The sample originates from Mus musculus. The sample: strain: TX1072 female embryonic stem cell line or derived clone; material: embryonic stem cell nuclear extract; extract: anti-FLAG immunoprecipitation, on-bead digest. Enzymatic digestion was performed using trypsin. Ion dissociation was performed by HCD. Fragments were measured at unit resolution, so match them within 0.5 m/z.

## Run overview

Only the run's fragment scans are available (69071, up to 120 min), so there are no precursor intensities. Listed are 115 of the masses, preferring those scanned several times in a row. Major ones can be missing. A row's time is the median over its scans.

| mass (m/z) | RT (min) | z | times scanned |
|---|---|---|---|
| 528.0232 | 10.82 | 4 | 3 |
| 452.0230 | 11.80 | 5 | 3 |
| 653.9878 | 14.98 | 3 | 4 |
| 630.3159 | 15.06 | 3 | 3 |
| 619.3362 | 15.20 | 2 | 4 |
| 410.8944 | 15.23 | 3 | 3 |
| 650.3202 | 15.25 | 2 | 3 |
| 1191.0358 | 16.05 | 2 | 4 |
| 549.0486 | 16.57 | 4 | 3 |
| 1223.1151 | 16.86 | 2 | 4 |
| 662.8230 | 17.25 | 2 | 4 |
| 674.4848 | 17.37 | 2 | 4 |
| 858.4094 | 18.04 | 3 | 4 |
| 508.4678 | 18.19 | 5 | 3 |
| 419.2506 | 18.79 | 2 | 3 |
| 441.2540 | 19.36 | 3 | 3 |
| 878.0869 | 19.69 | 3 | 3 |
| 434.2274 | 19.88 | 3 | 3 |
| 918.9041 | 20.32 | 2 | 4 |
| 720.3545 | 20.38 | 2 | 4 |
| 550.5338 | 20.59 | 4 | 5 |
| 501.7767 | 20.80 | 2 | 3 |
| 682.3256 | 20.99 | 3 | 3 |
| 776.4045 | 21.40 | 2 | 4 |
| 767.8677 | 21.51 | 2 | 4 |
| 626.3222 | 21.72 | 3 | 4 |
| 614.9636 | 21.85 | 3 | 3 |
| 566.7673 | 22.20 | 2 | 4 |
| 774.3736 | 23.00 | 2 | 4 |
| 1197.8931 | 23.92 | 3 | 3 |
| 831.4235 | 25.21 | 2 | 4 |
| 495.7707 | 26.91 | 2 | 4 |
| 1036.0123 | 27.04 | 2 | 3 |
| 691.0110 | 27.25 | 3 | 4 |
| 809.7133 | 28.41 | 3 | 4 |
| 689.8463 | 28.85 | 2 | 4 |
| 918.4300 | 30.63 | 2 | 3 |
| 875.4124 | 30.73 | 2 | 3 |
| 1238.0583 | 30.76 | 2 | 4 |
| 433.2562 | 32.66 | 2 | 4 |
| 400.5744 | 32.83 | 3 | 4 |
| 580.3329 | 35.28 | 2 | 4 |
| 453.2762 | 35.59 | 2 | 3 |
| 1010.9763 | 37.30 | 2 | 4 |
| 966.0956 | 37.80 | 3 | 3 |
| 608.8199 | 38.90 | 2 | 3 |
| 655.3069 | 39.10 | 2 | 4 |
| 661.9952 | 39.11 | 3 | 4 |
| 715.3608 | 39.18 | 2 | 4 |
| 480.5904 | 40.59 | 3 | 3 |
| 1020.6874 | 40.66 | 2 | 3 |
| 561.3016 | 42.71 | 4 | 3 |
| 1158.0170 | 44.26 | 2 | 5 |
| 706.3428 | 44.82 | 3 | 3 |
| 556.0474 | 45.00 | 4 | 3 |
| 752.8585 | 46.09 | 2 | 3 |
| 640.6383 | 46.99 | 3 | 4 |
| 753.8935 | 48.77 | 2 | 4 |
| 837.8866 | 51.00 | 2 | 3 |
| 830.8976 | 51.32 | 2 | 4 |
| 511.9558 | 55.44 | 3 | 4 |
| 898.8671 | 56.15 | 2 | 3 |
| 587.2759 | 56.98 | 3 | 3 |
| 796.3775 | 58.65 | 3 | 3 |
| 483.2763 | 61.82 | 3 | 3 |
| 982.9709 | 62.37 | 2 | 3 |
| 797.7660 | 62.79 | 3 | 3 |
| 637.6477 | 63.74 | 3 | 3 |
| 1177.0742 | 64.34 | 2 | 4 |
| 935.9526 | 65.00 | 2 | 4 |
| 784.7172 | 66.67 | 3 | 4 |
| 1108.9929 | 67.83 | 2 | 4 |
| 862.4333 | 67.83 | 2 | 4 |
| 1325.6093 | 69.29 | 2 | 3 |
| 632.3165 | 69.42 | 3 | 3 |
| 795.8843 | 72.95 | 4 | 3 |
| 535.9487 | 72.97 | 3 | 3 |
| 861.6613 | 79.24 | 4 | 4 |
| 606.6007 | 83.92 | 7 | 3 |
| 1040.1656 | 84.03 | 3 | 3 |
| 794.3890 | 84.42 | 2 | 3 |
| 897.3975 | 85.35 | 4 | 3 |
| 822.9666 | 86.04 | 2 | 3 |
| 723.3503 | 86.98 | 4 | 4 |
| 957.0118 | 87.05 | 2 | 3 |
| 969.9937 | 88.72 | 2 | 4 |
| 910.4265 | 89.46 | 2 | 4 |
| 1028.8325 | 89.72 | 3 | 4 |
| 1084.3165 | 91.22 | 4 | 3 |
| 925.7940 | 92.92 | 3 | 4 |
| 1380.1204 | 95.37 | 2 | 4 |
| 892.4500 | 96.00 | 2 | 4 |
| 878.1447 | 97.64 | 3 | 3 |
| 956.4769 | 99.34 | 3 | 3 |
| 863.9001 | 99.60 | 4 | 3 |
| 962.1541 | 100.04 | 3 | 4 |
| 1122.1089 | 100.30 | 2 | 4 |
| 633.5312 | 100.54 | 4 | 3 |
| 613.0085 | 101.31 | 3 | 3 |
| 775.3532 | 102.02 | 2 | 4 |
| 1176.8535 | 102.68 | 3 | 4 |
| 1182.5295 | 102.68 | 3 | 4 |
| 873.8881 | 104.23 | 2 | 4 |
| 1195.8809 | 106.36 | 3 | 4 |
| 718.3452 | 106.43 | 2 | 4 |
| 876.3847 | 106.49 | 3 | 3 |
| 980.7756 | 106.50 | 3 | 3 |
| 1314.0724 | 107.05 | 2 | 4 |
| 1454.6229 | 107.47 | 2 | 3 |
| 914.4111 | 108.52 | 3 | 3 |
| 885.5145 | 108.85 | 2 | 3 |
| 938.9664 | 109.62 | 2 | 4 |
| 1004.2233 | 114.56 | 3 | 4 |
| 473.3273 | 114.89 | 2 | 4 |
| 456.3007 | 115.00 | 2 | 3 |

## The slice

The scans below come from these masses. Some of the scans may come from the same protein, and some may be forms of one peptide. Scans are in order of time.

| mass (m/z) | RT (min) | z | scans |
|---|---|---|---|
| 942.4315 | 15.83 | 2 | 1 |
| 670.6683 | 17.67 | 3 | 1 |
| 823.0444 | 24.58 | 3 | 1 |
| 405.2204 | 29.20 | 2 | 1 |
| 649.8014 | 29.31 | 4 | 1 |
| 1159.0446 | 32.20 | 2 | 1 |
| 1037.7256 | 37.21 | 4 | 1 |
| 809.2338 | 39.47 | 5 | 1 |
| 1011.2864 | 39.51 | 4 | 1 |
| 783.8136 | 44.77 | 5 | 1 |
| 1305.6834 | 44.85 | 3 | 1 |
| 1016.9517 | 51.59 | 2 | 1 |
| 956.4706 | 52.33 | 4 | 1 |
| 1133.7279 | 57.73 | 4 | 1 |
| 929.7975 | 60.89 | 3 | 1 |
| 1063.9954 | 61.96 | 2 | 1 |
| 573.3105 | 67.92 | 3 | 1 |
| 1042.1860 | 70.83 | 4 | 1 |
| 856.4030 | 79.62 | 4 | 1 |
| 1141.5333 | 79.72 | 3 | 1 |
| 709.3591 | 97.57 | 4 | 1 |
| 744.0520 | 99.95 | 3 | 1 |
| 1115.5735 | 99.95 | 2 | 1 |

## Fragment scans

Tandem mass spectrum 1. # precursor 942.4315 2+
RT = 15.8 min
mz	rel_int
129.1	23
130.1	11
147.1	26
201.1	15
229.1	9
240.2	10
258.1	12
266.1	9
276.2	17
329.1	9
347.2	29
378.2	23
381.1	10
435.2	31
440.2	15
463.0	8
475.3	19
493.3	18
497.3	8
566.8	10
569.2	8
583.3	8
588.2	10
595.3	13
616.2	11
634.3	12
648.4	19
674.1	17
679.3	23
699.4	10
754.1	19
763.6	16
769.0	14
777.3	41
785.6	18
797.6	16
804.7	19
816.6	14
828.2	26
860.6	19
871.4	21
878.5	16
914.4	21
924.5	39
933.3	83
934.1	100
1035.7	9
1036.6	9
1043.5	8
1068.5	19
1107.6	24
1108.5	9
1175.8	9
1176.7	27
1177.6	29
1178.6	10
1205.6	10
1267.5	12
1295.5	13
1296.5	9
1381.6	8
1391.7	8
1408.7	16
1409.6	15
Match: RYDGGLDSGFHSVDSGSK
Reliability: probable, 90%
Source protein: Leucine-rich repeat and calponin homology domain-containing protein 4 (Lrch4, Q921G6)
Fragment ions:
* 129.1 = a1 or y1-H2O
* 147.1 = y1
* 378.2 = y4
* 435.2 = b3
* 475.3 = y5-H2O or b4-NH3
* 493.3 = y5
* 634.3 = a6
* 679.3 = y7
* 777.3 = b7
* 933.3 = prec-H2O++
* 1068.5 = b10
* 1107.6 = y11
* 1108.5 = y11 M+1
* 1205.6 = b11
* 1391.7 = b13

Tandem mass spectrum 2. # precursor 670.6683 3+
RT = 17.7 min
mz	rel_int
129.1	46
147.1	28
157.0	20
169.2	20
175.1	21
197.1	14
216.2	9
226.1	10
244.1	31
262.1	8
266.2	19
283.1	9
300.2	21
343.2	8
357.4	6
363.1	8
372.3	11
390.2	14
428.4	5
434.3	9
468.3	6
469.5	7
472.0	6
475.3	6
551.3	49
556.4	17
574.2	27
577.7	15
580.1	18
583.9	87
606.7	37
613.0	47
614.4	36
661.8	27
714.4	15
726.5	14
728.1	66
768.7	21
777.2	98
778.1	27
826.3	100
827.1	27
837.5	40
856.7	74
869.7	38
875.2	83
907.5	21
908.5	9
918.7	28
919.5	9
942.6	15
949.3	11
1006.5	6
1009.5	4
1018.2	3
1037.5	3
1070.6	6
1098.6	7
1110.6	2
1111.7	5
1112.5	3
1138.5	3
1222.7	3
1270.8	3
Match: SSSPVTELTARS[+79.9663]PVKQDK
Reliability: probable, 90%
Source protein: Serine/arginine repetitive matrix protein 2 (Srrm2, Q8BTI8)
Fragment ions:
* 129.1 = y1-H2O
* 147.1 = y1
* 157.0 = b2-H2O
* 175.1 = b2
* 244.1 = b3-H2O or y2-H2O
* 372.3 = y3-H2O
* 390.2 = y3
* 556.4 = y10-H3PO4++ or b11-H2O++
* 583.9 = y15+++ or b16+++
* 613.0 = y16+++ or y11-H3PO4++
* 661.8 = y11++
* 714.4 = y6
* 726.5 = y12++
* 728.1 = y13-H3PO4++
* 777.2 = y13++
* 869.7 = y16-H3PO4++
* 875.2 = y15++ or b16++
* 918.7 = y16++
* 1037.5 = y8

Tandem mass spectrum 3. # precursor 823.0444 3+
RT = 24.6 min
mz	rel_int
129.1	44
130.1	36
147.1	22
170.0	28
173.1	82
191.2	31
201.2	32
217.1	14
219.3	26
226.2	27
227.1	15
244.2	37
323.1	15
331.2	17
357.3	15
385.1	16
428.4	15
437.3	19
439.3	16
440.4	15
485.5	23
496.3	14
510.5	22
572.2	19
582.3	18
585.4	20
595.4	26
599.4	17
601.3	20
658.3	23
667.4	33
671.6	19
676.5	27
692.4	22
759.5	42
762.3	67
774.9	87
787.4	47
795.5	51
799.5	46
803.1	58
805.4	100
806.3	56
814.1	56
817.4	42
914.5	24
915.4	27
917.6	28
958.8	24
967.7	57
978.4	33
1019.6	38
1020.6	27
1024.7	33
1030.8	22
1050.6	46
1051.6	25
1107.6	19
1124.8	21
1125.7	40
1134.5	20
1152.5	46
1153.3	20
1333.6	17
Match: AFTTISSSHSDPEETADTSTASPK
Reliability: confident, 99%
Source protein: Coiled-coil domain-containing protein 66 (Ccdc66, Q6NS45)
Fragment ions:
* 129.1 = y1-H2O
* 147.1 = y1
* 191.2 = a2
* 219.3 = b2
* 226.2 = y2-H2O
* 244.2 = y2
* 331.2 = y3
* 385.1 = y4-NH3
* 439.3 = y9++
* 510.5 = b10++
* 572.2 = y6-H2O
* 658.3 = y13-H2O++
* 667.4 = y13++
* 795.5 = b8
* 799.5 = y23+++
* 817.4 = prec-H2O+++
* 914.5 = b9-H2O
* 967.7 = y19++
* 978.4 = y10
* 1019.6 = b10
* 1020.6 = b10 M+1
* 1107.6 = y11
* 1134.5 = b11
* 1333.6 = y13

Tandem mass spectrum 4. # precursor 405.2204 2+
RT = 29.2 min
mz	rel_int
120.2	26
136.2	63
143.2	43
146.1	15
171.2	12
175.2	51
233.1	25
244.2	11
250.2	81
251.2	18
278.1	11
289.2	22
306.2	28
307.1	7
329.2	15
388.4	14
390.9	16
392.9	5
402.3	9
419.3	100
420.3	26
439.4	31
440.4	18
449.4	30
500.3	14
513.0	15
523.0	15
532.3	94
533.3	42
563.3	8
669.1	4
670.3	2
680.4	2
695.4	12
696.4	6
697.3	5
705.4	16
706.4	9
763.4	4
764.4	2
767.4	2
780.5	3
Match: no reliable match

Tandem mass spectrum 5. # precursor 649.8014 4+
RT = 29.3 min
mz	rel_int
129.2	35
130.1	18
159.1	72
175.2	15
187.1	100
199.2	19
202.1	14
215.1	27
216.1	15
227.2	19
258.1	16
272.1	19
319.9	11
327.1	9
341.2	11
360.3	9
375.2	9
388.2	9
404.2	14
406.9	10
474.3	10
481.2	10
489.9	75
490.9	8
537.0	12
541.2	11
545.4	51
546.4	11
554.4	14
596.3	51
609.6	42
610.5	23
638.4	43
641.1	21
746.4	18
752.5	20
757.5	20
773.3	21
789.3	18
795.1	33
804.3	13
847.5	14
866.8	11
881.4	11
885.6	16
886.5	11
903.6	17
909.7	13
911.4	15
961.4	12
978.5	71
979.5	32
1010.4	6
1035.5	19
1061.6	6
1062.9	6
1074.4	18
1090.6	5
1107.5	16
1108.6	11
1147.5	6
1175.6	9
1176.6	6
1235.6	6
Match: DVGMADKSVASGGWQEPENPHTQR
Reliability: confident, 99%
Source protein: Dynactin subunit 4 (Dctn4, Q8CBY8)
Fragment ions:
* 159.1 = imm. W
* 175.2 = y1
* 187.1 = a2
* 215.1 = b2
* 272.1 = b3
* 319.9 = y5++
* 375.2 = a4
* 404.2 = y3
* 474.3 = b5
* 489.9 = y8++
* 541.2 = y4
* 554.4 = y9++
* 638.4 = y5
* 752.5 = y6
* 795.1 = y22+++
* 804.3 = b8
* 847.5 = y15++
* 881.4 = y7
* 903.6 = b9
* 978.5 = y8
* 979.5 = y8 M+1
* 1061.6 = b11
* 1090.6 = y9-NH3
* 1107.5 = y9
* 1108.6 = y9 M+1
* 1147.5 = b22++
* 1175.6 = b13
* 1176.6 = b13 M+1
* 1235.6 = y10

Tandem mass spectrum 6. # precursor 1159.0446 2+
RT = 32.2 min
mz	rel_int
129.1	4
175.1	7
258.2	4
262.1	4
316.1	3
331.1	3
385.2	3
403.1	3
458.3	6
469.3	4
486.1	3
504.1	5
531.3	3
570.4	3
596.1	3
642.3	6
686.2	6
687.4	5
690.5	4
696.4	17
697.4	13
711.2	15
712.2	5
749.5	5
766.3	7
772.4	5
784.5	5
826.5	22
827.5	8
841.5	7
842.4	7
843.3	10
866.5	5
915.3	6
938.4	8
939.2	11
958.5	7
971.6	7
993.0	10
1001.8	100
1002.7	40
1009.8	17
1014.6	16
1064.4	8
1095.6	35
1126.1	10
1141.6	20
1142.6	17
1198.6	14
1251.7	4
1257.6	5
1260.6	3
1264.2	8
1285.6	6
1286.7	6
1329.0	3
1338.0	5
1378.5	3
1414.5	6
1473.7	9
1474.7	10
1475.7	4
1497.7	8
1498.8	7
Match: TSLDSQTSPDSPSSTPSPSPVSR
Reliability: confident, 99%
Source protein: Rho guanine nucleotide exchange factor 15 (Arhgef15, Q5FWH6)
Fragment ions:
* 175.1 = y1
* 262.1 = y2
* 458.3 = y4
* 486.1 = b5-H2O
* 642.3 = y6
* 749.5 = y15++
* 826.5 = y8
* 827.5 = y8 M+1
* 843.3 = y17++
* 1014.6 = y10
* 1198.6 = y12
* 1286.7 = b13-NH3
* 1473.7 = b15-H2O
* 1474.7 = b15-NH3
* 1475.7 = b15-NH3 M+1
* 1497.7 = y15
* 1498.8 = y15 M+1

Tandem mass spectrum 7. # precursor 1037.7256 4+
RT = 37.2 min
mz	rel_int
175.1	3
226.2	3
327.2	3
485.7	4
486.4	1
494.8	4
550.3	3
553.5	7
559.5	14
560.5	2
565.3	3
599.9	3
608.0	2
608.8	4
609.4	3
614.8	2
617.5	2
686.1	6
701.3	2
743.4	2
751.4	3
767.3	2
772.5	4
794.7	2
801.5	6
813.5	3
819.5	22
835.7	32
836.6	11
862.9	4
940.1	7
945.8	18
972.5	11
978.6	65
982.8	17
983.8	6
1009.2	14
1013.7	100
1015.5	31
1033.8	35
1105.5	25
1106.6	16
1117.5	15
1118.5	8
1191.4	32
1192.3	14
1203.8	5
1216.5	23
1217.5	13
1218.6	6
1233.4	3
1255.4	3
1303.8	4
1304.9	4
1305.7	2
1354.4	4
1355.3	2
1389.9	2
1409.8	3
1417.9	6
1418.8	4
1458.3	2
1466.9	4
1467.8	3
Match: TDRAGAEASEEVPQTSLSSARPGT[+79.9663]PSDHQPQEATQFER
Reliability: unlikely, 25%
Other possibilities: TDRAGAEASEEVPQTSLS[+79.9663]SARPGTPSDHQPQEATQFER (unlikely, 20%); TDRAGAEASEEVPQTSLSS[+79.9663]ARPGTPSDHQPQEATQFER (unlikely, 15%); TDRAGAEASEEVPQTS[+79.9663]LSSARPGTPSDHQPQEATQFER (unlikely, 15%); something else (unlikely, 25%)
Localization is not certain.
Source protein: GRB10-interacting GYF protein 2 (Gigyf2, Q6Y7W8), if the peptide is right
Fragment ions for the first candidate:
* 175.1 = y1
* 226.2 = y3++
* 494.8 = b10++
* 553.5 = y9++
* 559.5 = b11++
* 608.8 = b12++
* 701.3 = b7
* 751.4 = y6
* 772.5 = b8
* 835.7 = y14++
* 945.8 = y25+++ or y26-H3PO4+++
* 978.6 = y26+++ or y27-H3PO4+++
* 982.8 = b29-H3PO4+++
* 1015.5 = b29+++
* 1105.5 = y9
* 1106.6 = y9 M+1
* 1117.5 = b11
* 1118.5 = b11 M+1
* 1191.4 = b24-H3PO4++
* 1203.8 = y21++
* 1216.5 = b12
* 1217.5 = b12 M+1
* 1303.8 = y23++
* 1354.4 = y24++
* 1389.9 = b27++
* 1466.9 = y26++

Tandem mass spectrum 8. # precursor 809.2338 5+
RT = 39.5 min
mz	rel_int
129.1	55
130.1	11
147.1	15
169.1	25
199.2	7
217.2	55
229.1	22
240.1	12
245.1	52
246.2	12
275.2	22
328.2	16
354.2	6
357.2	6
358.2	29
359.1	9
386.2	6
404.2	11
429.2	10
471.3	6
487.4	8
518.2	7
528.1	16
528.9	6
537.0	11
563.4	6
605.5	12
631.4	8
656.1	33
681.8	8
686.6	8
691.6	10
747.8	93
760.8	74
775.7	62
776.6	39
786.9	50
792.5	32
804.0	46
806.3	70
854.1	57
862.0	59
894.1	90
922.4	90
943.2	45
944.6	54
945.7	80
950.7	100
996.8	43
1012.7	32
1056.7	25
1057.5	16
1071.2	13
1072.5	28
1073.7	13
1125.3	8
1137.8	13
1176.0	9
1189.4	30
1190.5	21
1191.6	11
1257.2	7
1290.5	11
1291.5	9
Match: LMLLEKDVNPGAKEETPGQRPVVTETHQLAELNEKK
Reliability: confident, 99%
Source protein: Serine/arginine repetitive matrix protein 2 (Srrm2, Q8BTI8)
Fragment ions:
* 129.1 = y1-H2O
* 147.1 = y1
* 217.2 = a2
* 245.1 = b2
* 275.2 = y2
* 358.2 = b3
* 359.1 = b3 M+1
* 386.2 = y3-H2O
* 404.2 = y3
* 471.3 = b4
* 518.2 = y4
* 537.0 = y9++
* 605.5 = y10++
* 631.4 = y5
* 656.1 = y11++
* 792.5 = y21+++
* 944.6 = y8
* 1056.7 = b9
* 1057.5 = b9 M+1
* 1071.2 = b29+++
* 1072.5 = y9
* 1073.7 = y9 M+1
* 1137.8 = y20++

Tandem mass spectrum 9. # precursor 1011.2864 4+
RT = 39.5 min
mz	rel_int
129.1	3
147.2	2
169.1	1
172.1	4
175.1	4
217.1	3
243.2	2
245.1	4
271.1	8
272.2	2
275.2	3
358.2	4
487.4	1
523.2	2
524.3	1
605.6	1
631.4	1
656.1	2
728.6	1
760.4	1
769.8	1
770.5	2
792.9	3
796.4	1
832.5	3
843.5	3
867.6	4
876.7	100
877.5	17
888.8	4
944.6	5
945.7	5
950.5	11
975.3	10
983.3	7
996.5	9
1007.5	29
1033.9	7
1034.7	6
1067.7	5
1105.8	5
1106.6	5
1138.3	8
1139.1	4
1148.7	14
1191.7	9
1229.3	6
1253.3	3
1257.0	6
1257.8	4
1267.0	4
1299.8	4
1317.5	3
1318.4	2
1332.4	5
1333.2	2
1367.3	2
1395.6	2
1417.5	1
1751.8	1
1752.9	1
The same neutral mass as scan 8, in a different charge state and at about the same time. Shared peaks include that scan's b2, b3, y1, y2, y5 and y8.
Match: LMLLEKDVNPGAKEETPGQRPVVTETHQLAELNEKK
Reliability: confident, 98%
Source protein: Serine/arginine repetitive matrix protein 2 (Srrm2, Q8BTI8)
Fragment ions:
* 129.1 = y1-H2O
* 147.2 = y1
* 217.1 = a2
* 245.1 = b2
* 275.2 = y2
* 358.2 = b3
* 631.4 = y5
* 760.4 = y6
* 843.5 = b7
* 944.6 = y8
* 996.5 = y27+++ or y17++
* 1105.8 = y30+++
* 1148.7 = y31+++
* 1191.7 = y10-H2O or y32+++
* 1229.3 = y33+++
* 1267.0 = y34+++
* 1317.5 = y23++

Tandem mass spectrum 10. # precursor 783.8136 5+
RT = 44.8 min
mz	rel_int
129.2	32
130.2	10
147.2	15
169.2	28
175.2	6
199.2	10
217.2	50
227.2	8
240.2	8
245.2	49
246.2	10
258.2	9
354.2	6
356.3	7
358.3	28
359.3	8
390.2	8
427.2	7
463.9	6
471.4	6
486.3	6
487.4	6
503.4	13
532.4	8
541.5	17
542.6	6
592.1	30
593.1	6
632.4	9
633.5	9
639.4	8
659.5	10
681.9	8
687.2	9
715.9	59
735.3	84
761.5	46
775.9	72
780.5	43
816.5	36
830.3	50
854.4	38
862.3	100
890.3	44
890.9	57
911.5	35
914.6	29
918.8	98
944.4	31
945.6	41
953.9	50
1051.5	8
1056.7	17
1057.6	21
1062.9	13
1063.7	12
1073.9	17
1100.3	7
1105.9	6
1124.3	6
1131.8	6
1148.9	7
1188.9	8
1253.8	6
Match: LMLLEKDVNPGAKEETPGQRPVVTETHQLAELNEK via the M+1 peak
Reliability: probable, 90%
Source protein: Serine/arginine repetitive matrix protein 2 (Srrm2, Q8BTI8)
Fragment ions:
* 129.2 = y1-H2O
* 147.2 = y1
* 217.2 = a2
* 227.2 = b2-H2O
* 245.2 = b2
* 258.2 = y2-H2O
* 358.3 = b3
* 359.3 = b3 M+1
* 390.2 = y3
* 471.4 = b4
* 486.3 = y4-NH3
* 503.4 = y4
* 541.5 = y9++
* 592.1 = y10++
* 632.4 = y5
* 816.5 = y7
* 854.4 = y15++
* 911.5 = b25+++
* 914.6 = a8
* 944.4 = y8
* 945.6 = b26+++
* 953.9 = y26+++
* 1056.7 = b9
* 1073.9 = y19++
* 1105.9 = y30+++
* 1124.3 = y20++
* 1148.9 = y31+++
* 1188.9 = y21++

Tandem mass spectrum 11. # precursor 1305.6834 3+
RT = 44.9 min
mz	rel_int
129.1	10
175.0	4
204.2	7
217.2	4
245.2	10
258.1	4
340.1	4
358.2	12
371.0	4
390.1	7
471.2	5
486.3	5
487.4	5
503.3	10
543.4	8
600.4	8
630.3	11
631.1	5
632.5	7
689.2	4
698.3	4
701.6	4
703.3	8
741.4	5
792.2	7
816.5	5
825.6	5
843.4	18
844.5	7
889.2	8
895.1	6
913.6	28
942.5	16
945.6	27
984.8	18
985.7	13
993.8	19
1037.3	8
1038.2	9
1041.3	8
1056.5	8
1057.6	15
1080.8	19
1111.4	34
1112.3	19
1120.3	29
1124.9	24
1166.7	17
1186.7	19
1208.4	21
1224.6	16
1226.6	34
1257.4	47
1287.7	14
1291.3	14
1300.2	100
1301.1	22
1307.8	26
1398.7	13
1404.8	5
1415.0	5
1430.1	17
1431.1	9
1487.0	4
Match: LMLLEKDVNPGAKEETPGQRPVVTETHQLAELNEK via the M+1 peak
Reliability: likely, 65%
Other possibilities: LMLLEKDVNPGAKEETPGQRPVVTETHQ[+0.9840]LAELNEK (unlikely, 20%); something else (unlikely, 15%)
Either deamidation, or the instrument picked a heavier isotope.
Source protein: Serine/arginine repetitive matrix protein 2 (Srrm2, Q8BTI8)
Fragment ions for the first candidate:
* 129.1 = y1-H2O
* 217.2 = a2
* 245.2 = b2
* 258.1 = y2-H2O
* 358.2 = b3
* 390.1 = y3
* 471.2 = b4
* 486.3 = y4-NH3
* 503.3 = y4
* 600.4 = b5
* 632.5 = y5
* 703.3 = y6
* 816.5 = y7
* 843.4 = b7
* 844.5 = b7 M+1
* 942.5 = b8
* 1056.5 = b9
* 1186.7 = y32+++
* 1300.2 = prec-NH3+++
* 1430.1 = y26++
* 1487.0 = y27++

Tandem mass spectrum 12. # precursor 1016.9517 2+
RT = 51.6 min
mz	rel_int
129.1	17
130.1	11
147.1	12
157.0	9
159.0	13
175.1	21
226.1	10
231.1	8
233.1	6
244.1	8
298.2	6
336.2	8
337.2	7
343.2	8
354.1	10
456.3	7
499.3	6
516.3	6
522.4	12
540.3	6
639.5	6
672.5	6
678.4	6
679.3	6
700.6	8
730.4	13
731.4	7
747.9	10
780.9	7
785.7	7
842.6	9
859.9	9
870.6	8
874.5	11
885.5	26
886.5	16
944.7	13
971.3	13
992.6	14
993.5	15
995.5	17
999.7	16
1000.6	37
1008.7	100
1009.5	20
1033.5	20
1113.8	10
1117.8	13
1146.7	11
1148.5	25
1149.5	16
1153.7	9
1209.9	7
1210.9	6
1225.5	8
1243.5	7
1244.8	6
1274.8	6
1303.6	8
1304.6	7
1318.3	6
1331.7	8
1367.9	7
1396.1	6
Match: RWSGNESTDDFSELSFR
Reliability: probable, 90%
Source protein: Leucine-rich repeat and calponin homology domain-containing protein 4 (Lrch4, Q921G6)
Fragment ions:
* 129.1 = a1
* 159.0 = imm. W
* 175.1 = y1
* 343.2 = b2
* 522.4 = y4
* 730.4 = b6
* 731.4 = b6 M+1
* 885.5 = y7
* 886.5 = y7 M+1
* 1000.6 = y8
* 1033.5 = b9
* 1148.5 = b10
* 1149.5 = b10 M+1
* 1303.6 = y11
* 1304.6 = y11 M+1

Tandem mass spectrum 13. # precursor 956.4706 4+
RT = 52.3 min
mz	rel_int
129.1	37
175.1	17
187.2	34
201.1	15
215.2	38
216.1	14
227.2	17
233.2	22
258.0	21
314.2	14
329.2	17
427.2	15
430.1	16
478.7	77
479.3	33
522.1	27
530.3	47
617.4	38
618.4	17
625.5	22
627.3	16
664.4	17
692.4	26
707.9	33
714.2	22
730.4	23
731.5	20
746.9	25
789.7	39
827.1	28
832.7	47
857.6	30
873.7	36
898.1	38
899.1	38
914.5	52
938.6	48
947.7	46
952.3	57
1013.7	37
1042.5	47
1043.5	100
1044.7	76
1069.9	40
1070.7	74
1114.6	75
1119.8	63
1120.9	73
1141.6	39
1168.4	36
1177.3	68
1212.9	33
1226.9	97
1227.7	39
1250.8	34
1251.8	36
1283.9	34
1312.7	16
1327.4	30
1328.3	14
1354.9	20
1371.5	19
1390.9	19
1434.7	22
Match: LTGGSFTMKYHDM[+15.9949]PDVIDFLVLRQQFDDAKYR
Reliability: possible, 40%
Other possibilities: LTGGSFTM[+15.9949]KYHDMPDVIDFLVLRQQFDDAKYR (unlikely, 35%); something else (unlikely, 25%)
Localization is not certain.
Source protein: PH-interacting protein (Phip, Q8VDD9), if the peptide is right
Fragment ions for the first candidate:
* 175.1 = y1
* 187.2 = a2
* 215.2 = b2
* 329.2 = b4
* 522.1 = y8++
* 664.4 = b7
* 899.1 = b16++
* 914.5 = y7
* 952.3 = prec-H2O++++
* 1042.5 = y8
* 1120.9 = y18++
* 1327.4 = b23++

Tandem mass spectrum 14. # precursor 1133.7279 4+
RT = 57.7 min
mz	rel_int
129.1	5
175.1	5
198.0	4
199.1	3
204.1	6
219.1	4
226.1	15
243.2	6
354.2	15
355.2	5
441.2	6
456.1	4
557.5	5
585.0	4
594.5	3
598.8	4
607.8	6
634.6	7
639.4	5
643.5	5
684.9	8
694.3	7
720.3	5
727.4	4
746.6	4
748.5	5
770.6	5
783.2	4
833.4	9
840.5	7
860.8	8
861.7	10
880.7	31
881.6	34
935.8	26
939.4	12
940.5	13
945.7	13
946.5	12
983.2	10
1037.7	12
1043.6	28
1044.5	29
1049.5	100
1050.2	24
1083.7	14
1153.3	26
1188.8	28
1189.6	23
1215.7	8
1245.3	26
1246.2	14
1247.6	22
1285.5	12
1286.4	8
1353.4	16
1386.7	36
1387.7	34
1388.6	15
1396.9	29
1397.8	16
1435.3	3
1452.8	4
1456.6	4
Match: SMANEANHEETATPQQSSELASMEMNESSRWTEEEMETAK via the M+1 peak
Reliability: unlikely, 25%
Other possibilities: SMANEANHEETATPQQSSELASMEMN[+0.9840]ESSRWTEEEMETAK (unlikely, 15%); SMANEAN[+0.9840]HEETATPQQSSELASMEMNESSRWTEEEMETAK (unlikely, 15%); SMAN[+0.9840]EANHEETATPQQSSELASMEMNESSRWTEEEMETAK (unlikely, 15%); something else (unlikely, 30%)
Source protein: Nuclear receptor corepressor 2 (Ncor2, Q9WU42), if the peptide is right
Fragment ions for the first candidate:
* 129.1 = y1-H2O
* 219.1 = b2
* 607.8 = b11++
* 643.5 = b12++
* 1049.5 = y27+++ or y9-H2O
* 1153.3 = y19++
* 1188.8 = y20++
* 1245.3 = y21++
* 1285.5 = b12
* 1286.4 = b12 M+1
* 1353.4 = y23++ or b25++
* 1386.7 = b13
* 1387.7 = b13 M+1
* 1396.9 = y24++

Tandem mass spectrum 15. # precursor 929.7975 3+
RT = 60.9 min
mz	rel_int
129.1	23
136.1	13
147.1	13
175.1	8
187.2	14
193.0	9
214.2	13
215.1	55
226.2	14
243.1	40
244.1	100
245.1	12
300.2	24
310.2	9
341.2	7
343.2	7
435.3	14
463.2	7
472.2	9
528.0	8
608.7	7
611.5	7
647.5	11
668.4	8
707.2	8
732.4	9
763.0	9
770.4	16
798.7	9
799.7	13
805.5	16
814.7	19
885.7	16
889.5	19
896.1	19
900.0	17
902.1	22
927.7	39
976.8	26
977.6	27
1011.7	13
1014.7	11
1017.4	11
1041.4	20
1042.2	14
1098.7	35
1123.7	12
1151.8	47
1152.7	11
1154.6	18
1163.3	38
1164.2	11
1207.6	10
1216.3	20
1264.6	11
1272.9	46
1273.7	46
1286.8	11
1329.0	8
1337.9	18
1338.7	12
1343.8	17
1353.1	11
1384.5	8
Match: IEGYEDQVLITEHGDLGNGKFLDPK
Reliability: confident, 99%
Source protein: F-actin-capping protein subunit alpha-2 (Capza2, P47754)
Fragment ions:
* 129.1 = y1-H2O
* 136.1 = imm. Y
* 147.1 = y1
* 215.1 = a2
* 226.2 = y2-H2O
* 243.1 = b2
* 244.1 = y2
* 300.2 = b3
* 310.2 = y5++
* 341.2 = y3-H2O
* 435.3 = a4
* 463.2 = b4
* 472.2 = y4
* 707.2 = b6
* 805.5 = y15-H2O++
* 814.7 = y15++
* 927.7 = y17++
* 1041.4 = y19++
* 1098.7 = y20++
* 1163.3 = y21++
* 1272.9 = b23++ or y23++
* 1337.9 = y24++

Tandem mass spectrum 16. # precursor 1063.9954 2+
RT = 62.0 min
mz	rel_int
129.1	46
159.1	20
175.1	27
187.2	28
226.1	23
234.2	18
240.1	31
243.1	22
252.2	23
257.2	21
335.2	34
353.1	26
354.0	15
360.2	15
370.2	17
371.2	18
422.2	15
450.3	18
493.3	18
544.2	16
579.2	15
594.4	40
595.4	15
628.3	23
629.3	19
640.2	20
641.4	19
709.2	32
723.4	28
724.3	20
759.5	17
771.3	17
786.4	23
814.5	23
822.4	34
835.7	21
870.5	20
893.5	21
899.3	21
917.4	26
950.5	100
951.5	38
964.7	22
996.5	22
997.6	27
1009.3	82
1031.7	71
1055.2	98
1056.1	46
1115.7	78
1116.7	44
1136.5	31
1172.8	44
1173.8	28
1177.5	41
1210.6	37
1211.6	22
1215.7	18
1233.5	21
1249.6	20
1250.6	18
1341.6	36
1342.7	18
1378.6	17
Match: NQQDDGKMFIGGLSWDTSK
Reliability: confident, 99%
Source protein: Heterogeneous nuclear ribonucleoprotein D-like (Hnrnpdl, Q9Z130)
Fragment ions:
* 129.1 = y1-H2O
* 159.1 = imm. W
* 226.1 = b2-NH3
* 234.2 = y2
* 243.1 = b2
* 335.2 = y3
* 353.1 = b3-H2O
* 371.2 = b3
* 450.3 = y4
* 640.2 = b6-H2O
* 723.4 = y6
* 786.4 = b7
* 893.5 = y8
* 899.3 = b8-H2O
* 917.4 = b8
* 950.5 = y9
* 951.5 = y9 M+1
* 1055.2 = prec-H2O++
* 1177.5 = b10
* 1210.6 = y11
* 1211.6 = y11 M+1
* 1341.6 = y12
* 1342.7 = y12 M+1

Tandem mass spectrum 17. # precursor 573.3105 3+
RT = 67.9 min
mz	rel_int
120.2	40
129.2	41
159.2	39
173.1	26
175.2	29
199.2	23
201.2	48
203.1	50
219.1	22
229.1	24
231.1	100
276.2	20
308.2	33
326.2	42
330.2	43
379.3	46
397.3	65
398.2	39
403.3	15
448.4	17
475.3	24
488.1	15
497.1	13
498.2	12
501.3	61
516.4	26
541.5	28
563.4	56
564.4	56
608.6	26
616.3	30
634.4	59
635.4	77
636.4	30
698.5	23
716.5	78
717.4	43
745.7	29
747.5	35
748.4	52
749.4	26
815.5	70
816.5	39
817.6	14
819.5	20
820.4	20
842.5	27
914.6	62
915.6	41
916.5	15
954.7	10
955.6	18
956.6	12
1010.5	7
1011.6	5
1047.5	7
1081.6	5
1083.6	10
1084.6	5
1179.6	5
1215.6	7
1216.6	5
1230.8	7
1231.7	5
Match: VEQMFQILLDPKEK
Reliability: confident, 99%
Source protein: Protein unc-45 homolog A (Unc45a, Q99KD5)
Fragment ions:
* 120.2 = imm. F
* 129.2 = y1-H2O
* 201.2 = a2
* 229.1 = b2
* 276.2 = y2
* 488.1 = b4
* 501.3 = y4
* 616.3 = y5
* 635.4 = b5
* 636.4 = b5 M+1
* 745.7 = y12++
* 842.5 = y7
* 955.6 = y8
* 956.6 = y8 M+1
* 1083.6 = y9
* 1230.8 = y10
* 1231.7 = y10 M+1

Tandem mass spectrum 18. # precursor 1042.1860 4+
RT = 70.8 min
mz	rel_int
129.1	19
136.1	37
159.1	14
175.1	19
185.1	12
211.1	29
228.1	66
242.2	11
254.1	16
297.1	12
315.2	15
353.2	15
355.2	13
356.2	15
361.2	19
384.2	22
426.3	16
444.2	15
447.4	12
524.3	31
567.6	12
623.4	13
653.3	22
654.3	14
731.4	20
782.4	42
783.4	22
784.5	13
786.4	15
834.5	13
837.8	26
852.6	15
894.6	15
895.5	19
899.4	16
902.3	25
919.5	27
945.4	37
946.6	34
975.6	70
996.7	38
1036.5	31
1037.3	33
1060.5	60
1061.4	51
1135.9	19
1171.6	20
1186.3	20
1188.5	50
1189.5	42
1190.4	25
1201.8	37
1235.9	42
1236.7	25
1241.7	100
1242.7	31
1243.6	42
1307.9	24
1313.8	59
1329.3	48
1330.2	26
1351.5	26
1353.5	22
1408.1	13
Match: VQSEPQEESWYDCHRETTASFSDTYQDYEEYWR via the M+1 peak
Reliability: probable, 90%
Source protein: Probable ATP-dependent RNA helicase DDX20 (Ddx20, Q9JJY4)
Fragment ions:
* 136.1 = imm. Y
* 159.1 = imm. W
* 175.1 = y1
* 211.1 = b2-NH3
* 228.1 = b2
* 297.1 = b3-H2O
* 315.2 = b3
* 361.2 = y2
* 426.3 = b4-H2O
* 444.2 = b4
* 524.3 = y3
* 653.3 = y4
* 782.4 = y5
* 783.4 = y5 M+1
* 837.8 = b21+++
* 945.4 = y6
* 1060.5 = y7
* 1061.4 = y7 M+1
* 1171.6 = b29+++ or y8-NH3
* 1188.5 = y8
* 1189.5 = y8 M+1
* 1351.5 = y9

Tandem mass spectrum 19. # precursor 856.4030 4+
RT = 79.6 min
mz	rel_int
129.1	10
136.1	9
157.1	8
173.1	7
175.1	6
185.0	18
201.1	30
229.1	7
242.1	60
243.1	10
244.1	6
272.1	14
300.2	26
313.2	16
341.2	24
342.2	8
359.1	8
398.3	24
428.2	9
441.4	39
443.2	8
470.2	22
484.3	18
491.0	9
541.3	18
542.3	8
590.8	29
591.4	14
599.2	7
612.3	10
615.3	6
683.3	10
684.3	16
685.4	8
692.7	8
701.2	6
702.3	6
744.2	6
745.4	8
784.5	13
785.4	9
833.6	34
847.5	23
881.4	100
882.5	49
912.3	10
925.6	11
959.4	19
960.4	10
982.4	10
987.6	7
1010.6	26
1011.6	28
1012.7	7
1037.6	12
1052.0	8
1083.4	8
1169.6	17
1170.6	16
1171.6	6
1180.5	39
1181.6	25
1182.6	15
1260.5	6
Match: [+43.0058]-AAGVEAAAEVAATEPKMEEESGAPCVPSGNGAPGPK
Reliability: unlikely, 35%
Other possibilities: something else (likely, 65%)
Source protein: Heterogeneous nuclear ribonucleoprotein M (Hnrnpm, Q9D0E1), if the peptide is right
Fragment ions:
* 129.1 = y1-H2O
* 398.3 = y4
* 441.4 = y10++
* 443.2 = a5
* 491.0 = y11++
* 590.8 = y13++
* 684.3 = b8
* 685.4 = b8 M+1
* 784.5 = y9
* 881.4 = y10
* 882.5 = y10 M+1
* 912.3 = b10
* 1083.4 = y12
* 1180.5 = y13
* 1181.6 = y13 M+1

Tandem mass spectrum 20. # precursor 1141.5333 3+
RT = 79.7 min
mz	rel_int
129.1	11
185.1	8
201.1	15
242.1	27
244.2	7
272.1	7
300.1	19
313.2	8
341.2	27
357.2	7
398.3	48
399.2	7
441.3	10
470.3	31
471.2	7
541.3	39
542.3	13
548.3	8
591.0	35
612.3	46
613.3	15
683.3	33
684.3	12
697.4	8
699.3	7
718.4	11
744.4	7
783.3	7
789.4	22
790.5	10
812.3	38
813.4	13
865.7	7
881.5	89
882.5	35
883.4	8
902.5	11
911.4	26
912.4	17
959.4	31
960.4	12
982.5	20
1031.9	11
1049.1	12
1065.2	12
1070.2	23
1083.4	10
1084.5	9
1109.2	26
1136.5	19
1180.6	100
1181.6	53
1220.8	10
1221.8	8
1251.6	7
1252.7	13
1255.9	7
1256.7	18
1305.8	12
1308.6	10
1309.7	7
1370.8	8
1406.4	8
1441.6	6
Match: [+43.0058]-AAGVEAAAEVAATEPKMEEESGAPCVPSGNGAPGPK
Reliability: unlikely, 30%
Other possibilities: something else (likely, 70%)
Source protein: Heterogeneous nuclear ribonucleoprotein M (Hnrnpm, Q9D0E1), if the peptide is right
Fragment ions:
* 129.1 = y1-H2O
* 244.2 = y2
* 398.3 = y4
* 399.2 = y4 M+1
* 441.3 = y10++
* 591.0 = y13++
* 697.4 = y8
* 881.5 = y10
* 882.5 = y10 M+1
* 1049.1 = b21-H2O++
* 1070.2 = y22++
* 1083.4 = y12
* 1084.5 = y12 M+1
* 1180.6 = y13
* 1181.6 = y13 M+1
* 1220.8 = y25++
* 1251.6 = y14
* 1305.8 = y27++
* 1308.6 = y15
* 1309.7 = y15 M+1
* 1441.6 = y30++

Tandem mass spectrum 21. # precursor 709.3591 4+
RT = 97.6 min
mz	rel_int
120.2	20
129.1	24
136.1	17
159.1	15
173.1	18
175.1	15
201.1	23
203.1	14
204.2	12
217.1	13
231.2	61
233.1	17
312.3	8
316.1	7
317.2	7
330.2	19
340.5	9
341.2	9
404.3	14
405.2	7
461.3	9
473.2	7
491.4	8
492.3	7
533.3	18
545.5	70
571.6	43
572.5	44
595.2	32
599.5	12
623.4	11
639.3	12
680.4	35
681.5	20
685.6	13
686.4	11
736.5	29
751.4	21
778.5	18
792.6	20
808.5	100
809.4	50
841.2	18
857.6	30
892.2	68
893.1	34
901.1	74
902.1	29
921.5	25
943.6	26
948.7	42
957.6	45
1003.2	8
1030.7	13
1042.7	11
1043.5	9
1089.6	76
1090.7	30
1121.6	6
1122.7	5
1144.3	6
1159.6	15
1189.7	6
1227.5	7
Match: AEDENEKERELQLESLLGAFESLGK
Reliability: confident, 99%
Source protein: Proteasome adapter and scaffold protein ECM29 (Ecpas, Q6PDI5)
Fragment ions:
* 120.2 = imm. F
* 129.1 = y1-H2O
* 173.1 = a2
* 201.1 = b2
* 204.2 = y2
* 316.1 = b3
* 317.2 = y3
* 404.3 = y4
* 461.3 = y9++
* 473.2 = b8++
* 491.4 = b12+++
* 533.3 = y5
* 680.4 = y6
* 681.5 = y6 M+1
* 736.5 = b12++
* 751.4 = y7
* 808.5 = y8
* 809.4 = y8 M+1
* 857.6 = b14++
* 901.1 = b15++
* 921.5 = y9
* 948.7 = b16-H2O++
* 957.6 = b16++
* 1042.7 = b18++
* 1121.6 = y11

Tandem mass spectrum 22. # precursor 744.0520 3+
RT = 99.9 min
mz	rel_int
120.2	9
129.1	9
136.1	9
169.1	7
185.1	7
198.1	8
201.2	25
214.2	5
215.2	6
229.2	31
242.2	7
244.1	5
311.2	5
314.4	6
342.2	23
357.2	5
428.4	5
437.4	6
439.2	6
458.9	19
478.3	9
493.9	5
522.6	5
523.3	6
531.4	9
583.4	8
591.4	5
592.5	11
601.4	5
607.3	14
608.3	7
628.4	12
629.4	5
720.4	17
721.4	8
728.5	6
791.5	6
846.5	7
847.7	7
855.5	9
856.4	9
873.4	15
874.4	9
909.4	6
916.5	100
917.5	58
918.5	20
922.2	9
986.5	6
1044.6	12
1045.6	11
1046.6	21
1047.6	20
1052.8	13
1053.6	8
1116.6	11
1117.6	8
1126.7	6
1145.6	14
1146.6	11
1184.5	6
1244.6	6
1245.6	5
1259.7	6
Match: QLDVSSNELQSLPVELCSLR
Reliability: probable, 90%
Source protein: Leucine-rich repeat and calponin homology domain-containing protein 4 (Lrch4, Q921G6)
Fragment ions:
* 214.2 = a2
* 242.2 = b2
* 439.2 = b4-NH3
* 458.9 = y8++
* 478.3 = y4
* 591.4 = y5
* 592.5 = b11-H2O++
* 601.4 = b11++
* 720.4 = y6
* 721.4 = y6 M+1
* 856.4 = b8-NH3
* 873.4 = b8
* 874.4 = b8 M+1
* 916.5 = y8
* 917.5 = y8 M+1
* 986.5 = b9
* 1116.6 = y10
* 1117.6 = y10 M+1
* 1184.5 = b11-NH3
* 1244.6 = y11
* 1245.6 = y11 M+1

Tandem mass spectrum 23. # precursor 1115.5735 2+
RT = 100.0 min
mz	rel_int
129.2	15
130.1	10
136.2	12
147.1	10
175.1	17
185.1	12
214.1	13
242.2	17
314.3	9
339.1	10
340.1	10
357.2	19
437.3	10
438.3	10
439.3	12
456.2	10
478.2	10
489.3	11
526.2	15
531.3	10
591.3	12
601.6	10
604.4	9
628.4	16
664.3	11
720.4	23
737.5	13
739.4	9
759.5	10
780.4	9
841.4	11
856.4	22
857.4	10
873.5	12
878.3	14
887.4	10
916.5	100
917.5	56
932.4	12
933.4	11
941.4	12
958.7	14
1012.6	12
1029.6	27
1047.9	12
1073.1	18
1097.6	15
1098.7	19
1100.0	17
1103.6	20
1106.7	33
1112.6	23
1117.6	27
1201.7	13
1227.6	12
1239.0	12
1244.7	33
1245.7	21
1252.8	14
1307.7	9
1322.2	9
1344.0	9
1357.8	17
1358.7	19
The same neutral mass as scan 22, at another charge and at about the same time. Recurring here: that scan's b2, b8, y4, y5, y6, y8 and y11.
Match: QLDVSSNELQSLPVELCSLR
Reliability: confident, 99%
Source protein: Leucine-rich repeat and calponin homology domain-containing protein 4 (Lrch4, Q921G6)
Fragment ions:
* 175.1 = y1
* 214.1 = a2
* 242.2 = b2
* 339.1 = b3-H2O
* 340.1 = b3-NH3
* 357.2 = b3
* 438.3 = b4-H2O
* 439.3 = b4-NH3
* 456.2 = b4
* 478.2 = y4
* 526.2 = b5-NH3
* 591.3 = y5
* 720.4 = y6
* 856.4 = b8-NH3
* 857.4 = b8-NH3 M+1
* 873.5 = b8
* 916.5 = y8
* 917.5 = y8 M+1
* 1029.6 = y9
* 1106.7 = prec-H2O++
* 1201.7 = b11
* 1227.6 = y11-NH3
* 1244.7 = y11
* 1245.7 = y11 M+1
* 1357.8 = y12

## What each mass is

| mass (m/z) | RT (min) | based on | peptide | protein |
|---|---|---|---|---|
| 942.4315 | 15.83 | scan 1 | RYDGGLDSGFHSVDSGSK | Lrch4 |
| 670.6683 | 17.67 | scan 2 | SSSPVTELTARS[+79.9663]PVKQDK | Srrm2 |
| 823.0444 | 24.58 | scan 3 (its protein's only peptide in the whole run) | AFTTISSSHSDPEETADTSTASPK | Ccdc66 (rests on one peptide) |
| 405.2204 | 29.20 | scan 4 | unknown | - |
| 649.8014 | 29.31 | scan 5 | DVGMADKSVASGGWQEPENPHTQR | Dctn4 |
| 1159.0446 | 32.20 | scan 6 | TSLDSQTSPDSPSSTPSPSPVSR | Arhgef15 |
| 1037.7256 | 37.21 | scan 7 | TDRAGAEASEEVPQTSLSSARPGT[+79.9663]PSDHQPQEATQFER (only a guess) | Gigyf2, if the peptide is right |
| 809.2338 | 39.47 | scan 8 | LMLLEKDVNPGAKEETPGQRPVVTETHQLAELNEKK | Srrm2 |
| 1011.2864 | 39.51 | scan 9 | LMLLEKDVNPGAKEETPGQRPVVTETHQLAELNEKK | Srrm2 |
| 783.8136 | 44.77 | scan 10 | LMLLEKDVNPGAKEETPGQRPVVTETHQLAELNEK via the M+1 peak | Srrm2 |
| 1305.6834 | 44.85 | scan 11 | LMLLEKDVNPGAKEETPGQRPVVTETHQLAELNEK via the M+1 peak (uncertain) | Srrm2 |
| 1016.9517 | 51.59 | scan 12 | RWSGNESTDDFSELSFR | Lrch4 |
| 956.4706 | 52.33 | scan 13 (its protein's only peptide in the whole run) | LTGGSFTMKYHDM[+15.9949]PDVIDFLVLRQQFDDAKYR (only a guess) | Phip, if the peptide is right (rests on one peptide) |
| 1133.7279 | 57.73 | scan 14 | SMANEANHEETATPQQSSELASMEMNESSRWTEEEMETAK via the M+1 peak (only a guess) | Ncor2, if the peptide is right |
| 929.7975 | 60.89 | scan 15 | IEGYEDQVLITEHGDLGNGKFLDPK | Capza2 |
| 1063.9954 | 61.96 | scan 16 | NQQDDGKMFIGGLSWDTSK | Hnrnpdl |
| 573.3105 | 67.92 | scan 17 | VEQMFQILLDPKEK | Unc45a |
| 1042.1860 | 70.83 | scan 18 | VQSEPQEESWYDCHRETTASFSDTYQDYEEYWR via the M+1 peak | Ddx20 |
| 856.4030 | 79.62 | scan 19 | [+43.0058]-AAGVEAAAEVAATEPKMEEESGAPCVPSGNGAPGPK (only a guess) | Hnrnpm, if the peptide is right |
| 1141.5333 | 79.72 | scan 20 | [+43.0058]-AAGVEAAAEVAATEPKMEEESGAPCVPSGNGAPGPK (only a guess) | Hnrnpm, if the peptide is right |
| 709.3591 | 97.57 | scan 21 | AEDENEKERELQLESLLGAFESLGK | Ecpas |
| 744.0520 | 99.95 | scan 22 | QLDVSSNELQSLPVELCSLR | Lrch4 |
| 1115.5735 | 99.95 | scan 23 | QLDVSSNELQSLPVELCSLR | Lrch4 |

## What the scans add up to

- Scans 1, 12, 22 and 23: 3 peptides of Leucine-rich repeat and calponin homology domain-containing protein 4 (Lrch4, Q921G6). These scans cover residues 163-182 and 293-327 of its 680 residues.
- Scans 2, 8, 9, 10 and 11: 3 peptides of Serine/arginine repetitive matrix protein 2 (Srrm2, Q8BTI8). These scans cover residues 96-131 and 1066-1083 of its 2703 residues.